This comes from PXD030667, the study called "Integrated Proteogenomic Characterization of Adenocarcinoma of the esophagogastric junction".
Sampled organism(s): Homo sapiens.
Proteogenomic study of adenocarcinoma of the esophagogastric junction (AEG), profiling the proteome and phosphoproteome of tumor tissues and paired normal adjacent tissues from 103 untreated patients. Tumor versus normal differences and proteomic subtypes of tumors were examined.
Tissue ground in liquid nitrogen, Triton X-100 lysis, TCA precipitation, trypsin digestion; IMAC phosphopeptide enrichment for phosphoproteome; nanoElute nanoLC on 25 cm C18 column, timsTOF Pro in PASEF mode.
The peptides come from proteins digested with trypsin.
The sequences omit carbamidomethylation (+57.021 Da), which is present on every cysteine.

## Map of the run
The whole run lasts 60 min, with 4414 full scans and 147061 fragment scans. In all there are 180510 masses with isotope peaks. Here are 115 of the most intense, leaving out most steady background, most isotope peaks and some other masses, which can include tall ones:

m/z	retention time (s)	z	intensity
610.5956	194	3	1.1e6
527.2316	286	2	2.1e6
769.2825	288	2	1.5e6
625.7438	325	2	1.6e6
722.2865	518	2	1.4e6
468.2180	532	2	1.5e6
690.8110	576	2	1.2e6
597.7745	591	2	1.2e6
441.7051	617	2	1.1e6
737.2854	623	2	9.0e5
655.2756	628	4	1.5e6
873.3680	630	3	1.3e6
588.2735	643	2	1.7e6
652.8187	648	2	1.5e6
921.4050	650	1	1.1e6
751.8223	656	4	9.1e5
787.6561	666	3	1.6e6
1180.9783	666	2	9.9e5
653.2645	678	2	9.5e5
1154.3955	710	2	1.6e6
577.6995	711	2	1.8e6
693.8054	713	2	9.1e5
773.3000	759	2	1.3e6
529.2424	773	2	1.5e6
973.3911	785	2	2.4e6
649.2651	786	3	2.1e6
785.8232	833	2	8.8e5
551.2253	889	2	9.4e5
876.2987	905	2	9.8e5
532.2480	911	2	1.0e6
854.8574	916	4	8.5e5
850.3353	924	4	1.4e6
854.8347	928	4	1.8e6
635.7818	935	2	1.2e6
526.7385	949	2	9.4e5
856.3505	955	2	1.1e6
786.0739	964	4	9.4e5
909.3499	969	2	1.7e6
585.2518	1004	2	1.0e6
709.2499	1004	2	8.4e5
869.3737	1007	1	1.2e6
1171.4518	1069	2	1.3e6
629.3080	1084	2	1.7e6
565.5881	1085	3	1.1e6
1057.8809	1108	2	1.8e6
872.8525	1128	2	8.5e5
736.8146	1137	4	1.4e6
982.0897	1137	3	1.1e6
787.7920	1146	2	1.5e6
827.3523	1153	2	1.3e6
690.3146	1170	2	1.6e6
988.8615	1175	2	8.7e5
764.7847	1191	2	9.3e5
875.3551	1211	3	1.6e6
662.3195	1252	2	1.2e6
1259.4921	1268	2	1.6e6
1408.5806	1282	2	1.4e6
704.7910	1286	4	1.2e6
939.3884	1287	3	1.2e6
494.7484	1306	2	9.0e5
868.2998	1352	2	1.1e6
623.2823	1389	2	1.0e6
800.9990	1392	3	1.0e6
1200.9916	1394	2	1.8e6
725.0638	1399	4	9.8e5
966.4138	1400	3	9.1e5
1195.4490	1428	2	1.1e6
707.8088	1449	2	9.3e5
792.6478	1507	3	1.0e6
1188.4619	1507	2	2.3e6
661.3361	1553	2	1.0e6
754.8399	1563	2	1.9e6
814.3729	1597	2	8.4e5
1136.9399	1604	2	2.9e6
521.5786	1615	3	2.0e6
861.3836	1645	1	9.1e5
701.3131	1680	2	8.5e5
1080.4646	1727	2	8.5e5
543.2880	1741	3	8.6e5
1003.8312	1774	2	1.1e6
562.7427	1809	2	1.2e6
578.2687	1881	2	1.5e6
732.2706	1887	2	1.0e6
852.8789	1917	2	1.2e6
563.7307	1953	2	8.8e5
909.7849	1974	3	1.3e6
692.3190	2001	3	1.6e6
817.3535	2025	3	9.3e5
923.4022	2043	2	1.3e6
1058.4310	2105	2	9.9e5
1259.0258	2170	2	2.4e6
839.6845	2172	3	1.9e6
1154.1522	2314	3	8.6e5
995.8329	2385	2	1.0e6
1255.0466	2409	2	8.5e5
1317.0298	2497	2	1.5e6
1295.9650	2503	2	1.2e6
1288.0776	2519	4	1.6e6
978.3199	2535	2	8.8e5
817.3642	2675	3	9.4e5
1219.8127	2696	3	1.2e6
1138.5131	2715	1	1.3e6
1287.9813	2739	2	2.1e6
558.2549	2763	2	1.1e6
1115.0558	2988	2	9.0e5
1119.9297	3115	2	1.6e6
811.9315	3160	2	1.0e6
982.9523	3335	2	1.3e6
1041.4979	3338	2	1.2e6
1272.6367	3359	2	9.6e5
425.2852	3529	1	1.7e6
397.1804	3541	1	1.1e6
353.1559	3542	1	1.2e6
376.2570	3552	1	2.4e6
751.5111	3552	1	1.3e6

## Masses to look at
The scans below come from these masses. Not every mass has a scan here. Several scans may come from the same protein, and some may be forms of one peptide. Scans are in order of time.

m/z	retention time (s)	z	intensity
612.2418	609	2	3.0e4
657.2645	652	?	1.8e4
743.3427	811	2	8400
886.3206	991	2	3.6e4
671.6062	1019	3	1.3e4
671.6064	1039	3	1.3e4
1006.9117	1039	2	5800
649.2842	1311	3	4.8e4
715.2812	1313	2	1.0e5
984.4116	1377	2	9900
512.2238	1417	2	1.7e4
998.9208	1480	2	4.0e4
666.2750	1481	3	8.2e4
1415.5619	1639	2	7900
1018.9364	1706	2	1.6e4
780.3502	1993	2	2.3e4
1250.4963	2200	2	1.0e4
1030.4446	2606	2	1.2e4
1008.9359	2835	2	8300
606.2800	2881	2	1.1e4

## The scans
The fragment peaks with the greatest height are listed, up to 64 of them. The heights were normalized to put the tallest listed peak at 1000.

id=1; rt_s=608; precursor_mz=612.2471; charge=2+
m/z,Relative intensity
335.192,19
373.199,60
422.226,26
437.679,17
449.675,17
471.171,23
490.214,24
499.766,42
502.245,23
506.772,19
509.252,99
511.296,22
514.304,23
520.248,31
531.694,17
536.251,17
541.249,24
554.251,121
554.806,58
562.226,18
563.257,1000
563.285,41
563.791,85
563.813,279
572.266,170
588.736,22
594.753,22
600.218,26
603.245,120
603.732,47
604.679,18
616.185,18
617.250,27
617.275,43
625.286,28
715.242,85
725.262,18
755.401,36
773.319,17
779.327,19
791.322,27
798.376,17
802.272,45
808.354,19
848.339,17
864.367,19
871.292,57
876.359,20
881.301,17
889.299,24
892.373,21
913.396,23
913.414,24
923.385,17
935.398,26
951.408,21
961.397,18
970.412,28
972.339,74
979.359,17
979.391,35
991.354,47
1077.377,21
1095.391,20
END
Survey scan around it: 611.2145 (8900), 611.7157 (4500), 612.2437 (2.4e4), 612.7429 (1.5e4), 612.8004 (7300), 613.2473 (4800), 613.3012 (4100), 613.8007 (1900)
Putative peptide: RFS[Phospho]EDSSTSK, probability 0.99
Annotation:
335.192,y3
373.199,b3-98
422.226,y4
471.171,b3
490.214,b9-98^2
502.245,b4-98
509.252,y5
563.257,prec-98^2
600.218,b4
603.245,prec-18^2
603.732,prec-17^2
617.275,b5-98
715.242,b5
791.322,b7-98
802.272,b6
871.292,b7-18
889.299,b7
892.373,b8-98
972.339,b8-18
979.391,b9-98
1077.377,b9

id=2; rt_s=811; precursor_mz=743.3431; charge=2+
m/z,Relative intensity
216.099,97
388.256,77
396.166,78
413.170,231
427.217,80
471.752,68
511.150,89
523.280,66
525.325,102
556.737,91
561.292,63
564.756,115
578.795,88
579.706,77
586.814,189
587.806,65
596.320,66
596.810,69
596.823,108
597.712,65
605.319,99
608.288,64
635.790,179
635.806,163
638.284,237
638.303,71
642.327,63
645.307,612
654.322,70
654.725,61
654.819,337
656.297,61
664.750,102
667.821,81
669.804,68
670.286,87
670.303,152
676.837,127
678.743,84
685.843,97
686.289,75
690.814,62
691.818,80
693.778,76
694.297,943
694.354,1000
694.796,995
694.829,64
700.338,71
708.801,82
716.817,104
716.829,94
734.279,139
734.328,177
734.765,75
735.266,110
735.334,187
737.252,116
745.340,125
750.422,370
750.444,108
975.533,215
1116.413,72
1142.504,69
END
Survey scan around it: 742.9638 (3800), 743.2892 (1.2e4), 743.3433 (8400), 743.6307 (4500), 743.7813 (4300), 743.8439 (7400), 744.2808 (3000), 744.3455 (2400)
Putative peptide: SQGAS[Phospho]PQPQHQLK, probability 0.99
Annotation:
216.099,b2
388.256,y3
413.170,b5-98
511.150,b5
564.756,b11-98^2
586.814,y11-98^2
635.806,y11^2
638.284,b7-98
670.286,b12^2
690.814,y12-18^2
694.354,prec-98^2
734.328,prec-18^2
735.334,b8-98
750.422,y6
975.533,y8

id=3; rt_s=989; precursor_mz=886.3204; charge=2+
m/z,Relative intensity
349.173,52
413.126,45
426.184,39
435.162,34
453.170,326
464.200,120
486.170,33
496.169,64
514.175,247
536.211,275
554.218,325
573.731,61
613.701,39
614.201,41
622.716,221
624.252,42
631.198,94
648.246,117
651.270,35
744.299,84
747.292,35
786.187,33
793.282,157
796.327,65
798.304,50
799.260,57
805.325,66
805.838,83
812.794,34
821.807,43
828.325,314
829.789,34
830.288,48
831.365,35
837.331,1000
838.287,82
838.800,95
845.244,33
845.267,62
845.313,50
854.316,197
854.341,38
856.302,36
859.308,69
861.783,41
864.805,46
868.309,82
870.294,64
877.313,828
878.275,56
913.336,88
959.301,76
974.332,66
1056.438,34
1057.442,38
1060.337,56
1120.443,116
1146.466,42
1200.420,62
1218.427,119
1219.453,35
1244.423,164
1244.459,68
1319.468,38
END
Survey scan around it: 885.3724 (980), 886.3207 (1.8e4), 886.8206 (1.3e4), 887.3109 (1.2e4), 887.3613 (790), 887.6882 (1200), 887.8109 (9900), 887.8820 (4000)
Putative peptide: EGHETPM[Oxidation]DIDS[Phospho]DDSK, probability 0.90 or EGHETPM[Oxidation]DIDSDDS[Phospho]K, probability 0.05
The doubt is over which residue is modified.
Annotation (top candidate):
349.173,y3
435.162,b4-18
453.170,b4
464.200,y4
536.211,b5-18
554.218,b5
631.198,y5
648.246,y6-98
651.270,b6
744.299,y13-98^2
793.282,y13^2
798.304,b7
812.794,y14-18^2
821.807,y14^2
837.331,prec-98^2
854.316,prec-64^2
859.308,y7
877.313,prec-18^2
913.336,b8
974.332,y8
1120.443,y10-98
1200.420,y10-18
1218.427,y10
1319.468,y11

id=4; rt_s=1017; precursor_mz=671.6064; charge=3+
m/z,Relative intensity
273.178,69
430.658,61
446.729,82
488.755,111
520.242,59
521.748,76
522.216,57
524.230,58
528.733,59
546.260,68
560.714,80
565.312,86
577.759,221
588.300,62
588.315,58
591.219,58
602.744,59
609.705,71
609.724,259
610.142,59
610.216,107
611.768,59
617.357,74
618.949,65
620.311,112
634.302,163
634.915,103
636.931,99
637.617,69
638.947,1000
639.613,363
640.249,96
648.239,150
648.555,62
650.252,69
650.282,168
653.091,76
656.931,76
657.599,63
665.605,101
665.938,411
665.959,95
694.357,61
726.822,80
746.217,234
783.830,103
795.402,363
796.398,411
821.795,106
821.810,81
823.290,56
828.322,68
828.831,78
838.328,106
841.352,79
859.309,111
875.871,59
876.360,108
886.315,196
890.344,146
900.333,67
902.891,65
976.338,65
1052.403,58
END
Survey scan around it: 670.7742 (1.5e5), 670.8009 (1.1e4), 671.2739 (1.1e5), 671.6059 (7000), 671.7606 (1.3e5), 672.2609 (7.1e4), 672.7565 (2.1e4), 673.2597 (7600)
Against scan 3, the neutral mass is about 241.17 Da heavier. Recurring here: scan 3's y7 and y14^2. Moved by the same mass: scan 3's b4 to 694.357 (b6 here), b5 to 795.402 (b7 here).
Putative peptide: LKEGHETPM[Oxidation]DIDS[Phospho]DDSK, probability 0.95
Annotation:
446.729,b8^2
520.242,b9^2
565.312,b5
577.759,b10^2
591.219,y15^3
609.724,y10^2
634.302,b11^2
638.947,prec-98^3
648.239,y6-98
665.605,prec-18^3
665.938,prec-17^3
694.357,b6
746.217,y6
783.830,b14-98^2
795.402,b7
821.795,y14^2
841.352,b15-98^2
859.309,y7
876.360,y8-98
886.315,y15^2
890.344,b15^2

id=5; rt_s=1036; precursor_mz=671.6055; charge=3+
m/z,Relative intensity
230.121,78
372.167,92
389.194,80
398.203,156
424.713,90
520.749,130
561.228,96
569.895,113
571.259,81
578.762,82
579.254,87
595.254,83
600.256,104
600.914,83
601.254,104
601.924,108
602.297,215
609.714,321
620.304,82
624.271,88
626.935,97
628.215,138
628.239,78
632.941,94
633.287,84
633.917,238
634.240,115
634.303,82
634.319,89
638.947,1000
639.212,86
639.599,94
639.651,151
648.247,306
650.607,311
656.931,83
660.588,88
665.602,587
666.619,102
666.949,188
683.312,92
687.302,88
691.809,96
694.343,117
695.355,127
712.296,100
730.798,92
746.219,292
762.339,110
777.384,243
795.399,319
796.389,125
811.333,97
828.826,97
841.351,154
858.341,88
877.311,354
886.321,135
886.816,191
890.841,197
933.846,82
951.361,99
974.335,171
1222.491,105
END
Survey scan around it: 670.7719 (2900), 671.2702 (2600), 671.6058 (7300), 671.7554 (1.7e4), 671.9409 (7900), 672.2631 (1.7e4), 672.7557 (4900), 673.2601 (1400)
Same precursor as scan 4 and at about the same time. The peaks in common include that scan's b6, b7, b11^2, y6, y10^2 and y15^2.
Putative peptide: LKEGHETPM[Oxidation]DIDS[Phospho]DDSK, probability 0.70 or LKEGHETPM[Oxidation]DIDSDDS[Phospho]K, probability 0.30
The doubt is over which residue is modified.
Annotation (top candidate):
389.194,b7-18^2
398.203,b7^2
609.714,y10^2
633.917,y16^3
634.303,b11^2
638.947,prec-98^3
648.247,y6-98
665.602,prec-18^3
691.809,b12^2
694.343,b6
746.219,y6
777.384,b7-18
795.399,b7
841.351,b15-98^2
877.311,y15-18^2
886.321,y15^2
886.816,y15^2 13C
933.846,b16^2
974.335,y8

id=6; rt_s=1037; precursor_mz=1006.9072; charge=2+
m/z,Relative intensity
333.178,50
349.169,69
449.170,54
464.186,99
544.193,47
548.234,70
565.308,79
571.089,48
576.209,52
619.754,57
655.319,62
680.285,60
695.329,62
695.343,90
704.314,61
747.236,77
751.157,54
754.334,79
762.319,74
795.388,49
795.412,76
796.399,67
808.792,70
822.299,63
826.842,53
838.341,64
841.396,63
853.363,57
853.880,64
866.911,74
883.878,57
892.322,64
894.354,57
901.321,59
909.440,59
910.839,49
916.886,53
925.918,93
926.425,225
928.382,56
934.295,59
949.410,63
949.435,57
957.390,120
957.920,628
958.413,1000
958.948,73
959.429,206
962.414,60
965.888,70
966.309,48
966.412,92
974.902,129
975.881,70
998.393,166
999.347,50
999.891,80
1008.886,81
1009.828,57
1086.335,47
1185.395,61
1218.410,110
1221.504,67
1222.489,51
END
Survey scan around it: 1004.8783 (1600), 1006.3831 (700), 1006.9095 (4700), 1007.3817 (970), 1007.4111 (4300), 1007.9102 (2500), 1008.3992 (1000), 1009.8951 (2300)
Putative peptide: LKEGHETPM[Oxidation]DIDS[Phospho]DDSK, probability 0.45 or LKEGHET[Phospho]PM[Oxidation]DIDSDDSK, probability 0.35 or LKEGHETPM[Oxidation]DIDSDDS[Phospho]K, probability 0.10
The doubt is over which residue is modified.
Annotation (top candidate):
349.169,y3
565.308,b5
795.388,b7
957.920,prec-98^2
998.393,prec-17^2
1218.410,y10
1221.504,y11-98

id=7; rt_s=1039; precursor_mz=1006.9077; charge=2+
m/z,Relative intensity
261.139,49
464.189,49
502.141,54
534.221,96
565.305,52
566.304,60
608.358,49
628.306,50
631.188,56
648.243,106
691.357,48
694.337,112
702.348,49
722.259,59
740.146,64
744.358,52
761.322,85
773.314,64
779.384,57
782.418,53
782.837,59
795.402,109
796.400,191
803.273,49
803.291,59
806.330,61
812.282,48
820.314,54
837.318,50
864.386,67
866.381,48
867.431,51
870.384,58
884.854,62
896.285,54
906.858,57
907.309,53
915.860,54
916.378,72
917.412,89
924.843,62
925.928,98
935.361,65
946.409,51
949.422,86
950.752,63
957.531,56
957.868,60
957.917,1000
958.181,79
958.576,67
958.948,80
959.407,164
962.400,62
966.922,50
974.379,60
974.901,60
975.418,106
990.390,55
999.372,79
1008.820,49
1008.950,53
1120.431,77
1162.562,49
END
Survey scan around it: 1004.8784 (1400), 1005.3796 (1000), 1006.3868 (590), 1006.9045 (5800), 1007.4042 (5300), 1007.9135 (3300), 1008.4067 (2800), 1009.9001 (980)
Putative peptide: LKEGHETPM[Oxidation]DIDSDDS[Phospho]K, probability 0.50 or LKEGHETPM[Oxidation]DIDS[Phospho]DDSK, probability 0.40
The doubt is over which residue is modified.
Annotation (top candidate):
565.305,b5
631.188,y5
648.243,y6-98
761.322,y7-98
795.402,b7
837.318,y15-98^2
884.854,b16-98^2
924.843,b16-18^2
957.917,prec-98^2
1120.431,y10-98

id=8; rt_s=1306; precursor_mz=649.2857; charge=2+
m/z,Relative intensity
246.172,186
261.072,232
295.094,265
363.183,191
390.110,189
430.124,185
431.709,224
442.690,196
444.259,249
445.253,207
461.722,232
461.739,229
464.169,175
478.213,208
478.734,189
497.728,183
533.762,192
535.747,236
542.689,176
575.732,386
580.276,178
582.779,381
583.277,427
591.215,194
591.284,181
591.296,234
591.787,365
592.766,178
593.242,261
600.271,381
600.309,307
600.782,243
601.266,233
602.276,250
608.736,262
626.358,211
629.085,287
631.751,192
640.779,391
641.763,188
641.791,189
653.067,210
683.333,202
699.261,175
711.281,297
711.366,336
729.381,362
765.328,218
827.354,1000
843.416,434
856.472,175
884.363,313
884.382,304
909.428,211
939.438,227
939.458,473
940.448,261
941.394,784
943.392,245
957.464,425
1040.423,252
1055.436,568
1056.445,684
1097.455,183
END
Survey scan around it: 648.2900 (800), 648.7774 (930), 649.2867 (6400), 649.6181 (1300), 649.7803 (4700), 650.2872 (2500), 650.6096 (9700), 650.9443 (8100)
Putative peptide: LENGGPSS[Phospho]LESK, probability 0.40 or LENGGPSSLES[Phospho]K, probability 0.30 or LENGGPS[Phospho]SLESK, probability 0.20
The doubt is over which residue is modified.
Annotation (top candidate):
363.183,y3
442.690,y8^2
640.779,prec-17^2
729.381,y7-98
827.354,y7
843.416,y9-98
884.382,y8
941.394,y9
957.464,y10-98
1055.436,y10
1056.445,y10 13C

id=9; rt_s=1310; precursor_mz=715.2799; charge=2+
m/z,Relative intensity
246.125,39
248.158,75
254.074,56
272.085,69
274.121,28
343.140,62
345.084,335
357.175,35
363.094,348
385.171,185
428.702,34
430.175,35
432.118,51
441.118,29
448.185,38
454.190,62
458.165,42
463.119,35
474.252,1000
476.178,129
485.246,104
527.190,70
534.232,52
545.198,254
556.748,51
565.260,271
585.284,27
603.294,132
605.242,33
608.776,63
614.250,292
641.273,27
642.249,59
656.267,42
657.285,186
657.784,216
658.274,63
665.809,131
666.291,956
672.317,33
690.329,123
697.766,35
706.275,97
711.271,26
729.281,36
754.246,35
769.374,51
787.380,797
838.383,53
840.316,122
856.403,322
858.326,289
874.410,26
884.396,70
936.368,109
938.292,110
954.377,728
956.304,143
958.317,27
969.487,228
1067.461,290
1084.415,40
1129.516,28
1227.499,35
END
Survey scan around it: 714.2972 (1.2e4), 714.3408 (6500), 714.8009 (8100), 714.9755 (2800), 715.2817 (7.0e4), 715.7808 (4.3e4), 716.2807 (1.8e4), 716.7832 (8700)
Putative peptide: DSCIS[Phospho]PSEPETK, probability 0.99
Annotation:
246.125,int CI-28
248.158,y2
274.121,int CI
345.084,b3-18
363.094,b3
428.702,y8-98^2
441.118,int CIS[Phospho]
448.185,a4
458.165,b4-18
474.252,y4
476.178,b4
485.246,y9-98^2
534.232,y9^2
545.198,b5-98
565.260,y10-98^2
585.284,y5-18
603.294,y5
605.242,y10-18^2
608.776,y11-98^2
614.250,y10^2
641.273,int PSEPET
642.249,b6-98
666.291,prec-98^2
672.317,y6-18
690.329,y6
706.275,prec-18^2
729.281,b7-98
769.374,y7-18
787.380,y7
856.403,y8-98
858.326,b8-98
936.368,y8-18
938.292,b8-18
954.377,y8
956.304,b8
969.487,y9-98
1067.461,y9
1084.415,b10-98
1129.516,y10-98
1227.499,y10

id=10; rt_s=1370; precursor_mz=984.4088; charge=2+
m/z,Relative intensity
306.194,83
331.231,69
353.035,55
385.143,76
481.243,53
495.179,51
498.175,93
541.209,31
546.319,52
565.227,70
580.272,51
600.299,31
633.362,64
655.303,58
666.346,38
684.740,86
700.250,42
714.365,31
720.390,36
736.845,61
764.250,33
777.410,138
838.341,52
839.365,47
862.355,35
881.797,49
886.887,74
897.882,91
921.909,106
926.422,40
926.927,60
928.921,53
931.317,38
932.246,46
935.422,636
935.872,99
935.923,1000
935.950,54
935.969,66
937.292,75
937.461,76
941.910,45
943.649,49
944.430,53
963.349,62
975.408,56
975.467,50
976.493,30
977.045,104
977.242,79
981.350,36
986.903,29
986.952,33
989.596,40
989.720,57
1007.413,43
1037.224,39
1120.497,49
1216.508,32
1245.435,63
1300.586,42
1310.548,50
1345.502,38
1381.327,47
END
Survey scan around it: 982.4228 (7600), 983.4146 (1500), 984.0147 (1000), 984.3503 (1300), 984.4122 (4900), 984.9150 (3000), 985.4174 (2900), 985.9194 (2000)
Putative peptide: PPGQEAGS[Phospho]EEEGSSASGLAK, probability 0.90
Annotation:
331.231,y3
546.319,y6
580.272,b6
633.362,y7
720.390,y8
777.410,y9
886.887,y19-98^2
935.422,prec-98^2
935.872,y19^2
935.923,prec-98^2 13C
975.408,prec-18^2

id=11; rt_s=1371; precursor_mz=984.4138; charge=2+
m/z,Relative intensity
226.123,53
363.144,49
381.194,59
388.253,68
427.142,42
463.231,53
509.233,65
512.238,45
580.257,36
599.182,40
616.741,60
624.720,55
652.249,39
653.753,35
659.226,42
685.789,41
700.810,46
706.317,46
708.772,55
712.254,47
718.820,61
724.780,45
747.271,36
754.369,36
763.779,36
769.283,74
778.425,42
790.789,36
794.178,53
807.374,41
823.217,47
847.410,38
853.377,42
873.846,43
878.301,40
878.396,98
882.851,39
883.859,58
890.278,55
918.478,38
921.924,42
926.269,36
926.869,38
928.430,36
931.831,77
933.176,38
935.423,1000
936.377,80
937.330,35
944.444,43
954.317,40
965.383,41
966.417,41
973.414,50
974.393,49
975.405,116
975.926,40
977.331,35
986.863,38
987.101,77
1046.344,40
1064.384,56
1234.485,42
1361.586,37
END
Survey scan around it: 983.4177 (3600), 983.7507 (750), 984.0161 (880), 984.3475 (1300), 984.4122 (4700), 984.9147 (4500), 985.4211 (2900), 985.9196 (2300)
Putative peptide: PPGQEAGSEEEGSS[Phospho]ASGLAK, probability 0.20 or PPGQEAGSEEEGS[Phospho]SASGLAK, probability 0.20 or PPGQEAGSEEEGSSAS[Phospho]GLAK, probability 0.15 or another sequence or form, probability 0.45
The doubt is over which residue is modified.
Annotation (top candidate):
388.253,y4
509.233,b5
685.789,y14-18^2
706.317,b8-18
853.377,b9
926.869,y19-18^2
935.423,prec-98^2
965.383,b10-17
975.405,prec-18^2

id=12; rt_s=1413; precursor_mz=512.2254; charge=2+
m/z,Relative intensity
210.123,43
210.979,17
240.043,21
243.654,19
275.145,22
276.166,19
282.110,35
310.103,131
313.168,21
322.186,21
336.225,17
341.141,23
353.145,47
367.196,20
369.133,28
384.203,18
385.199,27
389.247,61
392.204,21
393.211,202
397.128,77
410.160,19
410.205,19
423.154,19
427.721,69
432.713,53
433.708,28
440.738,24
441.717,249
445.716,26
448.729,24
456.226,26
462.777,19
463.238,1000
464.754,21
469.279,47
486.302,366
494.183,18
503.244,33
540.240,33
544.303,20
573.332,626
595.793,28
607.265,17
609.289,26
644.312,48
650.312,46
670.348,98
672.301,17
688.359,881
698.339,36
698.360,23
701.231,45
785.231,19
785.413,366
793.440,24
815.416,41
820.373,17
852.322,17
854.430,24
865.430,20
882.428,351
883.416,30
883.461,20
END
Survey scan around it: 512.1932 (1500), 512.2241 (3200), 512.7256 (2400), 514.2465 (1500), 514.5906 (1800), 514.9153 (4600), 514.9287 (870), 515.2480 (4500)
Putative peptide: AS[Phospho]PDSPLTR, probability 0.99
Annotation:
243.654,y4^2
276.166,y2
353.145,b4-98
384.203,y7-18^2
389.247,y3
393.211,y7^2
427.721,y8-98^2
463.238,prec-98^2
469.279,y4-17
486.302,y4
573.332,y5
650.312,b7-98
670.348,y6-18
688.359,y6
785.413,y7
854.430,y8-98

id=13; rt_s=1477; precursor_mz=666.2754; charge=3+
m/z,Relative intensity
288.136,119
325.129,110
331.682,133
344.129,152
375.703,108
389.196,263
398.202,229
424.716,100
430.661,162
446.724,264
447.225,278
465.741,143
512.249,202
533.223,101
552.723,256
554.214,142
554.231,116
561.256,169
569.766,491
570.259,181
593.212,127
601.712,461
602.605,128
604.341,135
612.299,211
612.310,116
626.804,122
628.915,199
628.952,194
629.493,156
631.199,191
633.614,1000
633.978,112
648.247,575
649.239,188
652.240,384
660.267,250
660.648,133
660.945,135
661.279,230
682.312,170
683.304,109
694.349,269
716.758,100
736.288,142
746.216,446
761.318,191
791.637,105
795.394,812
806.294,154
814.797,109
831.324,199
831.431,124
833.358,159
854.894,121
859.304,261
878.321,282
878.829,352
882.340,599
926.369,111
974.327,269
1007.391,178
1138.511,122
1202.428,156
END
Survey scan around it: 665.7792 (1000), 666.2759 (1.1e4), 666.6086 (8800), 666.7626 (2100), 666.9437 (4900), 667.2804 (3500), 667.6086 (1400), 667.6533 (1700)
Against scan 4, the neutral mass is about 15.99 Da lighter. Recurring here: scan 4's b6, b7, b8^2, y6 and y7. Shifted by that mass, divided by the ion's charge: that scan's b9^2 to 512.249, b10^2 to 569.766, b15^2 to 882.340, y15^2 to 878.321.
Putative peptide: LKEGHETPMDIDS[Phospho]DDSK, probability 0.75 or LKEGHETPMDIDSDDS[Phospho]K, probability 0.20
The doubt is over which residue is modified.
Annotation (top candidate):
389.196,b7-18^2
398.202,b7^2
446.724,b8^2
447.225,b8^2 13C
512.249,b9^2
533.223,y5-98
552.723,y10-98^2
561.256,b10-17^2
569.766,b10^2
593.212,y10-17^2
601.712,y10^2
631.199,y5
633.614,prec-98^3
648.247,y6-98
652.240,y11^2
660.267,prec-18^3
694.349,b6
716.758,y12^2
736.288,y13-98^2
746.216,y6
761.318,y7-98
795.394,b7
833.358,b15-98^2
859.304,y7
878.321,y15^2
878.829,y15^2 13C
882.340,b15^2
974.327,y8
1007.391,y9-98
1138.511,b10
1202.428,y10

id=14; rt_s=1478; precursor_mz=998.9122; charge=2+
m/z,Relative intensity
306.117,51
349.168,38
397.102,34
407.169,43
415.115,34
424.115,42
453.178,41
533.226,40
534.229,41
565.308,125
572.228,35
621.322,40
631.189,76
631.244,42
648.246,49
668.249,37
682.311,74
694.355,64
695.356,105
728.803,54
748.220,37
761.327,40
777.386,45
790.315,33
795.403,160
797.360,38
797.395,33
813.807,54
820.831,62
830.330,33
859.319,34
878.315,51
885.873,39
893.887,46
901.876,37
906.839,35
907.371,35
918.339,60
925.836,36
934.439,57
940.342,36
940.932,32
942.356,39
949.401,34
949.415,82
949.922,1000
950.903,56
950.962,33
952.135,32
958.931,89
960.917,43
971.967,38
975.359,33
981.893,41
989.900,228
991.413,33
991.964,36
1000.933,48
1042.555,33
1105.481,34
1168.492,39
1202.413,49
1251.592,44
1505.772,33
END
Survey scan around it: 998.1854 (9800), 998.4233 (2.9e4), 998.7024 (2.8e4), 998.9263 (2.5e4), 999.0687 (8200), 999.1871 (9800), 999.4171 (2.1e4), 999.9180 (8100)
Against scan 4, this peptide measures about 15.99 Da lighter. The peaks in common include that scan's b5, b6, b7 and y7. Shifted by that mass, divided by the ion's charge: scan 4's y14^2 to 813.807, y15^2 to 878.315.
Putative peptide: LKEGHETPMDIDS[Phospho]DDSK, probability 0.90 or LKEGHETPMDIDSDDS[Phospho]K, probability 0.10
The doubt is over which residue is modified.
Annotation (top candidate):
349.168,y3
533.226,y5-98
565.308,b5
631.189,y5
648.246,y6-98
694.355,b6
761.327,y7-98
777.386,b7-18
795.403,b7
813.807,y14^2
859.319,y7
878.315,y15^2
925.836,b16^2
942.356,y16^2
949.922,prec-98^2
989.900,prec-18^2
1202.413,y10
1251.592,b11

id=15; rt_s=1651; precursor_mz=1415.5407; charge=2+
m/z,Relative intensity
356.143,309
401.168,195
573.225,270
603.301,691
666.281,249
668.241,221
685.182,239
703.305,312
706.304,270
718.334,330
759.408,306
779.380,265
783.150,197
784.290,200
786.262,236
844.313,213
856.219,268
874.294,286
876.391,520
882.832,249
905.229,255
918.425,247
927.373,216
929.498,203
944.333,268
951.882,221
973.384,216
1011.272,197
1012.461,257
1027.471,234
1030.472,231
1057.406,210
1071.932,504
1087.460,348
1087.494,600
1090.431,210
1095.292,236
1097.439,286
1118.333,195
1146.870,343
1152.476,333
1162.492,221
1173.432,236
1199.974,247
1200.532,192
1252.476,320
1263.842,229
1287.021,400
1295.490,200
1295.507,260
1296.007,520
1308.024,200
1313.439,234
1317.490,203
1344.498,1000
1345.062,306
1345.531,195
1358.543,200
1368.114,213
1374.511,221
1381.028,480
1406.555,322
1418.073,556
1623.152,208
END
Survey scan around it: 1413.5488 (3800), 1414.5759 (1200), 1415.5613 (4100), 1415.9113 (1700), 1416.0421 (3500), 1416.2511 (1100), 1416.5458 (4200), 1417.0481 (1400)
Putative peptide: AAPSS[Phospho]EGDSCDGVEATEGPGSADTEEPK, probability 0.30 or AAPSSEGDSCDGVEAT[Phospho]EGPGSADTEEPK, probability 0.20 or AAPSSEGDS[Phospho]CDGVEATEGPGSADTEEPK, probability 0.20 or AAPS[Phospho]SEGDSCDGVEATEGPGSADTEEPK, probability 0.20
The doubt is over which residue is modified.
Annotation (top candidate):
401.168,int DGVE
603.301,y5
718.334,y6
876.391,y8
944.333,b10-98
1012.461,y10-18
1030.472,y10
1087.494,y11
1252.476,y24^2
1295.507,y26-98^2
1296.007,y25^2
1313.439,b13
1344.498,y26^2
1406.555,prec-18^2

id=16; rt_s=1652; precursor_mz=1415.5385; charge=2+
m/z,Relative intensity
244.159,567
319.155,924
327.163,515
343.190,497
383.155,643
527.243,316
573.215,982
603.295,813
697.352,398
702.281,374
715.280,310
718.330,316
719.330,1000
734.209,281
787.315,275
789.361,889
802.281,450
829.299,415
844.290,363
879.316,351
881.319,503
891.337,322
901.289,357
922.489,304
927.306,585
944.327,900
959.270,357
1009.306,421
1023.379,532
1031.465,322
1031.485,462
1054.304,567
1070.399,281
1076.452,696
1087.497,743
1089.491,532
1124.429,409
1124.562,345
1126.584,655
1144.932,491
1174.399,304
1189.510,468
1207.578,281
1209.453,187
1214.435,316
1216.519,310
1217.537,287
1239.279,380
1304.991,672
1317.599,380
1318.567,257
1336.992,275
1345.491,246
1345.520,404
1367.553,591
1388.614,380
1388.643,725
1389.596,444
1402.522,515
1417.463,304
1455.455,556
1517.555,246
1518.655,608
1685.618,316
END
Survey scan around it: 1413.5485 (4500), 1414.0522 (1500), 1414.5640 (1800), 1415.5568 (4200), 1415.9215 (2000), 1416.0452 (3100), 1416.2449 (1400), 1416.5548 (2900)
Putative peptide: AAPSSEGDS[Phospho]CDGVEATEGPGSADTEEPK, probability 0.60 or AAPSS[Phospho]EGDSCDGVEATEGPGSADTEEPK, probability 0.15 or AAPS[Phospho]SEGDSCDGVEATEGPGSADTEEPK, probability 0.10 or another sequence or form, probability 0.15
The doubt is over which residue is modified.
Annotation (top candidate):
327.163,b4
603.295,y5
715.280,b8
718.330,y6
789.361,y7
944.327,b10-98
1087.497,y11
1216.519,y12
1317.599,y13
1388.614,y14

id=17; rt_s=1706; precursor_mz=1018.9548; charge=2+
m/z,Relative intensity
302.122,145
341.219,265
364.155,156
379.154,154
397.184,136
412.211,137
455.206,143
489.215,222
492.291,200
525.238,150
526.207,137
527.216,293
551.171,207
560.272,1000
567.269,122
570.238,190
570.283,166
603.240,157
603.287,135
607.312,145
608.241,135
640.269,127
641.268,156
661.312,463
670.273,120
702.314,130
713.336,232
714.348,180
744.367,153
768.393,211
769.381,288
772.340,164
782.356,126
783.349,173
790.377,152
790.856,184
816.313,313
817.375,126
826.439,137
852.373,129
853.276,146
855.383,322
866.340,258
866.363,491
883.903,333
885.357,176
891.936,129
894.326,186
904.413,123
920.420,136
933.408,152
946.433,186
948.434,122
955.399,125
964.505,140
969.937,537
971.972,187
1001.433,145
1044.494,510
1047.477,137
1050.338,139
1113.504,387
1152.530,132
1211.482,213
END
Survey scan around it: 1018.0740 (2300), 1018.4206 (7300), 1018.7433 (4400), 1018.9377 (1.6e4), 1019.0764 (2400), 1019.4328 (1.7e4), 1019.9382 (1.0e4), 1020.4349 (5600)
Putative peptide: LVQEENLS[Phospho]PGTQTPSNDK, probability 0.85 or another sequence or form, probability 0.15
Annotation:
341.219,b3
560.272,y5
661.312,y6
713.336,b6
772.340,y7-17
826.439,b7
1044.494,y10
1113.504,y11-98
1211.482,y11

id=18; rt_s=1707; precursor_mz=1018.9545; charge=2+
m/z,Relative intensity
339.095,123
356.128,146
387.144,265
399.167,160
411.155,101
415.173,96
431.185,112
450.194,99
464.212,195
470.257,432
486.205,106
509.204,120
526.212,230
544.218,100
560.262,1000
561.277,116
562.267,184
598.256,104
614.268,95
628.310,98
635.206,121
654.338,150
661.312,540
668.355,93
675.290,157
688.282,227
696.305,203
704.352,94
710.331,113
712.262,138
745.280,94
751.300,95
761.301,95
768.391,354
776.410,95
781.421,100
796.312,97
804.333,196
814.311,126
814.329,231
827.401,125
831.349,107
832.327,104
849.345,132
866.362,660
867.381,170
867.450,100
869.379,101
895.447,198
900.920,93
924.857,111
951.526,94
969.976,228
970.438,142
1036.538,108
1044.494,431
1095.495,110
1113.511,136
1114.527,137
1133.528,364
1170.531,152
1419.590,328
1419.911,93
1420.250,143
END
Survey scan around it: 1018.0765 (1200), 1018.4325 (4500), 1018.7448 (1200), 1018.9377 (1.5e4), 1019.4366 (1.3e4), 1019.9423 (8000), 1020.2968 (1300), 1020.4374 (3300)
The same precursor as scan 17 and at about the same time. Recurring here: scan 17's y5, y6 and y10.
Putative peptide: LVQEENLS[Phospho]PGTQTPSNDK, probability 0.85 or another sequence or form, probability 0.15
Annotation:
470.257,b4
560.262,y5
661.312,y6
895.447,b8-98
969.976,prec-98^2
1044.494,y10
1113.511,y11-98

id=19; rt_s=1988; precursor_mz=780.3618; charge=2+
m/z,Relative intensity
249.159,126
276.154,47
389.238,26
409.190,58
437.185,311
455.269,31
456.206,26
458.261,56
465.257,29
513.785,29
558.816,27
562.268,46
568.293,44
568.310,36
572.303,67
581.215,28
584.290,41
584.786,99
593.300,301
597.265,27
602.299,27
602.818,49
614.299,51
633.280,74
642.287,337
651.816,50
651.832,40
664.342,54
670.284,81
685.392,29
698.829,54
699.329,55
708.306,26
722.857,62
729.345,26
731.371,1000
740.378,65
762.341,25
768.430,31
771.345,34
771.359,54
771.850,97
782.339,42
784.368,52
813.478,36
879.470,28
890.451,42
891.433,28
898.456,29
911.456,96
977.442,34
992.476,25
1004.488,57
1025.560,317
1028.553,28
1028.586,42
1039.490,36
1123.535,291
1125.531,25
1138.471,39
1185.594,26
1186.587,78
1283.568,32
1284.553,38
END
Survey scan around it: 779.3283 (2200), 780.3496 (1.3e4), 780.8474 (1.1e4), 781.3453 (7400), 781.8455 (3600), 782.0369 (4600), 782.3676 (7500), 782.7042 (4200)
Putative peptide: YICPDKINS[Phospho]IEK, probability 0.99
Annotation:
249.159,a2
276.154,y2
389.238,y3
409.190,a3
437.185,b3
458.261,y4-98
562.268,y9^2
568.310,int PDKIN
572.303,y5-98
593.300,y10-98^2
633.280,y10-18^2
642.287,y10^2
670.284,y5
685.392,y6-98
698.829,y11^2
699.329,y11^2 13C
731.371,prec-98^2
771.359,prec-18^2
771.850,prec-17^2
813.478,y7-98
911.456,y7
1004.488,b8
1025.560,y9-98
1123.535,y9
1185.594,y10-98
1186.587,b10-98
1283.568,y10

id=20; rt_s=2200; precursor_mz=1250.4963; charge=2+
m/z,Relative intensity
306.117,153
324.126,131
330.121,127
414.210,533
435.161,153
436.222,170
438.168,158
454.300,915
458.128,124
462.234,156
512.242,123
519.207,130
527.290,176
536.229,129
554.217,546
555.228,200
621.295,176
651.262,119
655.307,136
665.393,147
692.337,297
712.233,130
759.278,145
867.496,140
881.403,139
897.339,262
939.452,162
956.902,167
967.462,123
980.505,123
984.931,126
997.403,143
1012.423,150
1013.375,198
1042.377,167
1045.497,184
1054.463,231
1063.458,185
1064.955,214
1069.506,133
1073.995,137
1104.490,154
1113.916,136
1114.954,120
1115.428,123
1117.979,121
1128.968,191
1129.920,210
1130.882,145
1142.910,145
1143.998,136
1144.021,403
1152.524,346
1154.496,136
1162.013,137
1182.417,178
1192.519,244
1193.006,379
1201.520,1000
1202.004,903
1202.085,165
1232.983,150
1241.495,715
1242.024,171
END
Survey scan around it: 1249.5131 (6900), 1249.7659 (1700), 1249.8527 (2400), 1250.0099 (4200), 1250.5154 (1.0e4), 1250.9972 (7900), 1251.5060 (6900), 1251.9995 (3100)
Putative peptide: EGHETPMDIDS[Phospho]DDSKAAS[Phospho]PPLK, probability 0.70 or EGHETPMDIDSDDS[Phospho]KAAS[Phospho]PPLK, probability 0.20
The doubt is over which residue is modified.
Annotation (top candidate):
306.117,b3-18
324.126,b3
435.161,b4-18
454.300,y4
554.217,b5
621.295,y5
651.262,b6
665.393,y7-98
692.337,y6
897.339,b8
1201.520,prec-98^2
1241.495,prec-18^2

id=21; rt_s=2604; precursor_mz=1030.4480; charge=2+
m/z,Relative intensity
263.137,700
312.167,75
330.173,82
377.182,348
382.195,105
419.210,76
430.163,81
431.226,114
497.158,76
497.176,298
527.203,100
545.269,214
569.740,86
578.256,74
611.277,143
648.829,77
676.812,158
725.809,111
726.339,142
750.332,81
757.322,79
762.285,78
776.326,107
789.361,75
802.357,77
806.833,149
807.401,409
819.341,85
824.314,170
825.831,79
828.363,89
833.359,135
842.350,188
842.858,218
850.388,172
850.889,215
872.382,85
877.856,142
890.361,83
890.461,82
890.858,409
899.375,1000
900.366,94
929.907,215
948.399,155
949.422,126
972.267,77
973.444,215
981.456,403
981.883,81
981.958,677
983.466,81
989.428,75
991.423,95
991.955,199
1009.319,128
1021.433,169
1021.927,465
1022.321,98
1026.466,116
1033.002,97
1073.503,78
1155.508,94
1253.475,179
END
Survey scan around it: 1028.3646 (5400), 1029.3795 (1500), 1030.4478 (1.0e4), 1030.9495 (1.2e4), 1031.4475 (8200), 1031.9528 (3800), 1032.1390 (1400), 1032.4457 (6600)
Putative peptide: NSKS[Phospho]PTEYHEPVYANPF, probability 0.98
Annotation:
263.137,y2
312.167,b3-18
330.173,b3
377.182,y3
431.226,int PVYA
497.176,b4
545.269,int PVYAN
578.256,b10-98^2
611.277,y5
726.339,b7-98
806.833,b13^2
807.401,y7
824.314,b7
833.359,b14-18^2
842.350,b14^2
842.858,b14^2 13C
850.388,b15-98^2
850.889,b15-98^2 13C
890.361,b15-18^2
890.858,b15-17^2
899.375,b15^2
929.907,y15^2
981.456,prec-98^2
981.958,prec-98^2 13C
1021.433,prec-18^2
1021.927,prec-17^2
1026.466,b9-98
1073.503,y9
1155.508,b10-98
1253.475,b10

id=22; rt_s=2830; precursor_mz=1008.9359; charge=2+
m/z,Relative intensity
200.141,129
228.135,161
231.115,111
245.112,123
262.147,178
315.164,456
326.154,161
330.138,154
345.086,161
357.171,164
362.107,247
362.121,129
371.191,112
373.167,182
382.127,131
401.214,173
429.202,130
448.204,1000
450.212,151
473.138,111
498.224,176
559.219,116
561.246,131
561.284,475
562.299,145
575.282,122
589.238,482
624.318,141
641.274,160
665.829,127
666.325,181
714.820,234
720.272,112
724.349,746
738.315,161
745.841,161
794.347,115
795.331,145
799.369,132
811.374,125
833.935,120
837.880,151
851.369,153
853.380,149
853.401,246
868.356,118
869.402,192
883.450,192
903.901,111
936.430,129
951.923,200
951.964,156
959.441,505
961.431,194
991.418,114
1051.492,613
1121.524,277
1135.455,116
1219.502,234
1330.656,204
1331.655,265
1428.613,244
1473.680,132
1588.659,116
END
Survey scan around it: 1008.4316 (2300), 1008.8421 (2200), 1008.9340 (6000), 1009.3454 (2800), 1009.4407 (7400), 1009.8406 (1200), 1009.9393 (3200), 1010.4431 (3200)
Putative peptide: VQSNCPLS[Phospho]PTEYLGEDK, probability 0.99
Annotation:
200.141,a2
228.135,b2
245.112,y2-17
315.164,b3
330.138,int QSN
373.167,y3-18
401.214,a4
429.202,b4
448.204,y4
561.246,a5
561.284,y5
589.238,b5
665.829,y12-98^2
666.325,y12-98^2 13C
714.820,y12^2
724.349,y6
745.841,y13-98^2
799.369,b7
853.401,y7
936.430,y8-18
1051.492,y9
1330.656,y12-98
1331.655,y12-98 13C
1428.613,y12
1588.659,y13

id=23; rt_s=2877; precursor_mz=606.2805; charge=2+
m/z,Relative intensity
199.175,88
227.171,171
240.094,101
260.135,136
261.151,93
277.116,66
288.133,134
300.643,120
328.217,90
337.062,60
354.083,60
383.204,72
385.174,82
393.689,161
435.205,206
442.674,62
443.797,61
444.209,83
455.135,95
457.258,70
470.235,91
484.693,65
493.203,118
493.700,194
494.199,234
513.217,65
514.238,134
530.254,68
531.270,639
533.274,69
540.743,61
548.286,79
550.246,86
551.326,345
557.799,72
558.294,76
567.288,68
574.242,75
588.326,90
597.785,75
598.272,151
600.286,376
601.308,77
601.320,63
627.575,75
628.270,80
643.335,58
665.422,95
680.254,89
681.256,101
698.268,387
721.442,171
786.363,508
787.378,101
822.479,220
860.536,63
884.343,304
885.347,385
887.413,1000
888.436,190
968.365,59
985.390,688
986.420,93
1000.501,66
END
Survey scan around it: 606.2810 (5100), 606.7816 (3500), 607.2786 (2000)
Putative peptide: LITWS[Phospho]PVCR, probability 0.99
Annotation:
199.175,a2
227.171,b2
288.133,int TW
300.643,y5-98^2
328.217,b3
354.083,int WS[Phospho]
393.689,y6-98^2
442.674,y6^2
444.209,y7-98^2
484.693,y7-17^2
493.203,y7^2
514.238,y4-17
531.270,y4
540.743,y8-18^2
600.286,y5-98
680.254,y5-18
698.268,y5
786.363,y6-98
884.343,y6
887.413,y7-98
968.365,y7-17
985.390,y7
1000.501,y8-98

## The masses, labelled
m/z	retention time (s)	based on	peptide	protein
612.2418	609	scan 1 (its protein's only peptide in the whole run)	RFS[Phospho]EDSSTSK	NPAT (rests on one peptide)
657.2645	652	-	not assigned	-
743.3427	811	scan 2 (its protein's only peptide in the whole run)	SQGAS[Phospho]PQPQHQLK	CUX1 (rests on one peptide)
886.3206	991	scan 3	EGHETPM[Oxidation]DIDS[Phospho]DDSK (site uncertain)	DTX3L
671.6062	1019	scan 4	LKEGHETPM[Oxidation]DIDS[Phospho]DDSK	DTX3L
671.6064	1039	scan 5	LKEGHETPM[Oxidation]DIDS[Phospho]DDSK (site uncertain)	DTX3L
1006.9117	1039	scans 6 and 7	LKEGHETPM[Oxidation]DIDSDDS[Phospho]K (site uncertain)	DTX3L
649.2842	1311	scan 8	LENGGPSS[Phospho]LESK (site uncertain)	CLUH
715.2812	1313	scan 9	DSCIS[Phospho]PSEPETK	DTX3L
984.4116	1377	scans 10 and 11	PPGQEAGS[Phospho]EEEGSSASGLAK	CLUH
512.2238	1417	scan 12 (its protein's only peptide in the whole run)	AS[Phospho]PDSPLTR	AXIN2 (rests on one peptide)
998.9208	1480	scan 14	LKEGHETPMDIDS[Phospho]DDSK (site uncertain)	DTX3L
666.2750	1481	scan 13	LKEGHETPMDIDS[Phospho]DDSK (site uncertain)	DTX3L
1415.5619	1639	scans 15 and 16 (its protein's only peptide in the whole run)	AAPSSEGDS[Phospho]CDGVEATEGPGSADTEEPK (site uncertain)	CUX1 (rests on one peptide)
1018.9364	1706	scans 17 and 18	LVQEENLS[Phospho]PGTQTPSNDK	ZNF281
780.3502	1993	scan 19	YICPDKINS[Phospho]IEK	DTX3L
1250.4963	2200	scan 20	EGHETPMDIDS[Phospho]DDSKAAS[Phospho]PPLK (site uncertain)	DTX3L
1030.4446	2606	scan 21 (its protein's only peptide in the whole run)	NSKS[Phospho]PTEYHEPVYANPF	PALMD (rests on one peptide)
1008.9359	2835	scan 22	VQSNCPLS[Phospho]PTEYLGEDK	VWA5A
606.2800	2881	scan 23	LITWS[Phospho]PVCR	GPX1

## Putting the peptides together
- Scans 2, 15 and 16: 2 peptides of Homeobox protein cut-like 1 (CUX1, P39880). These scans cover residues 1233-1245 and 1329-1356 of its 1505 residues.
- Scans 3, 4, 5, 6, 7, 9, 13, 14, 19 and 20: 5 peptides of E3 ubiquitin-protein ligase DTX3L (DTX3L, Q8TDB6). These scans cover residues 217-228, 248-259 and 520-543 of its 740 residues.
- Scans 8 and 10: 2 peptides of Clustered mitochondria protein homolog (CLUH, O75153). These scans cover residues 642-653 and 657-676 of its 1309 residues. Scan 11 may belong here too.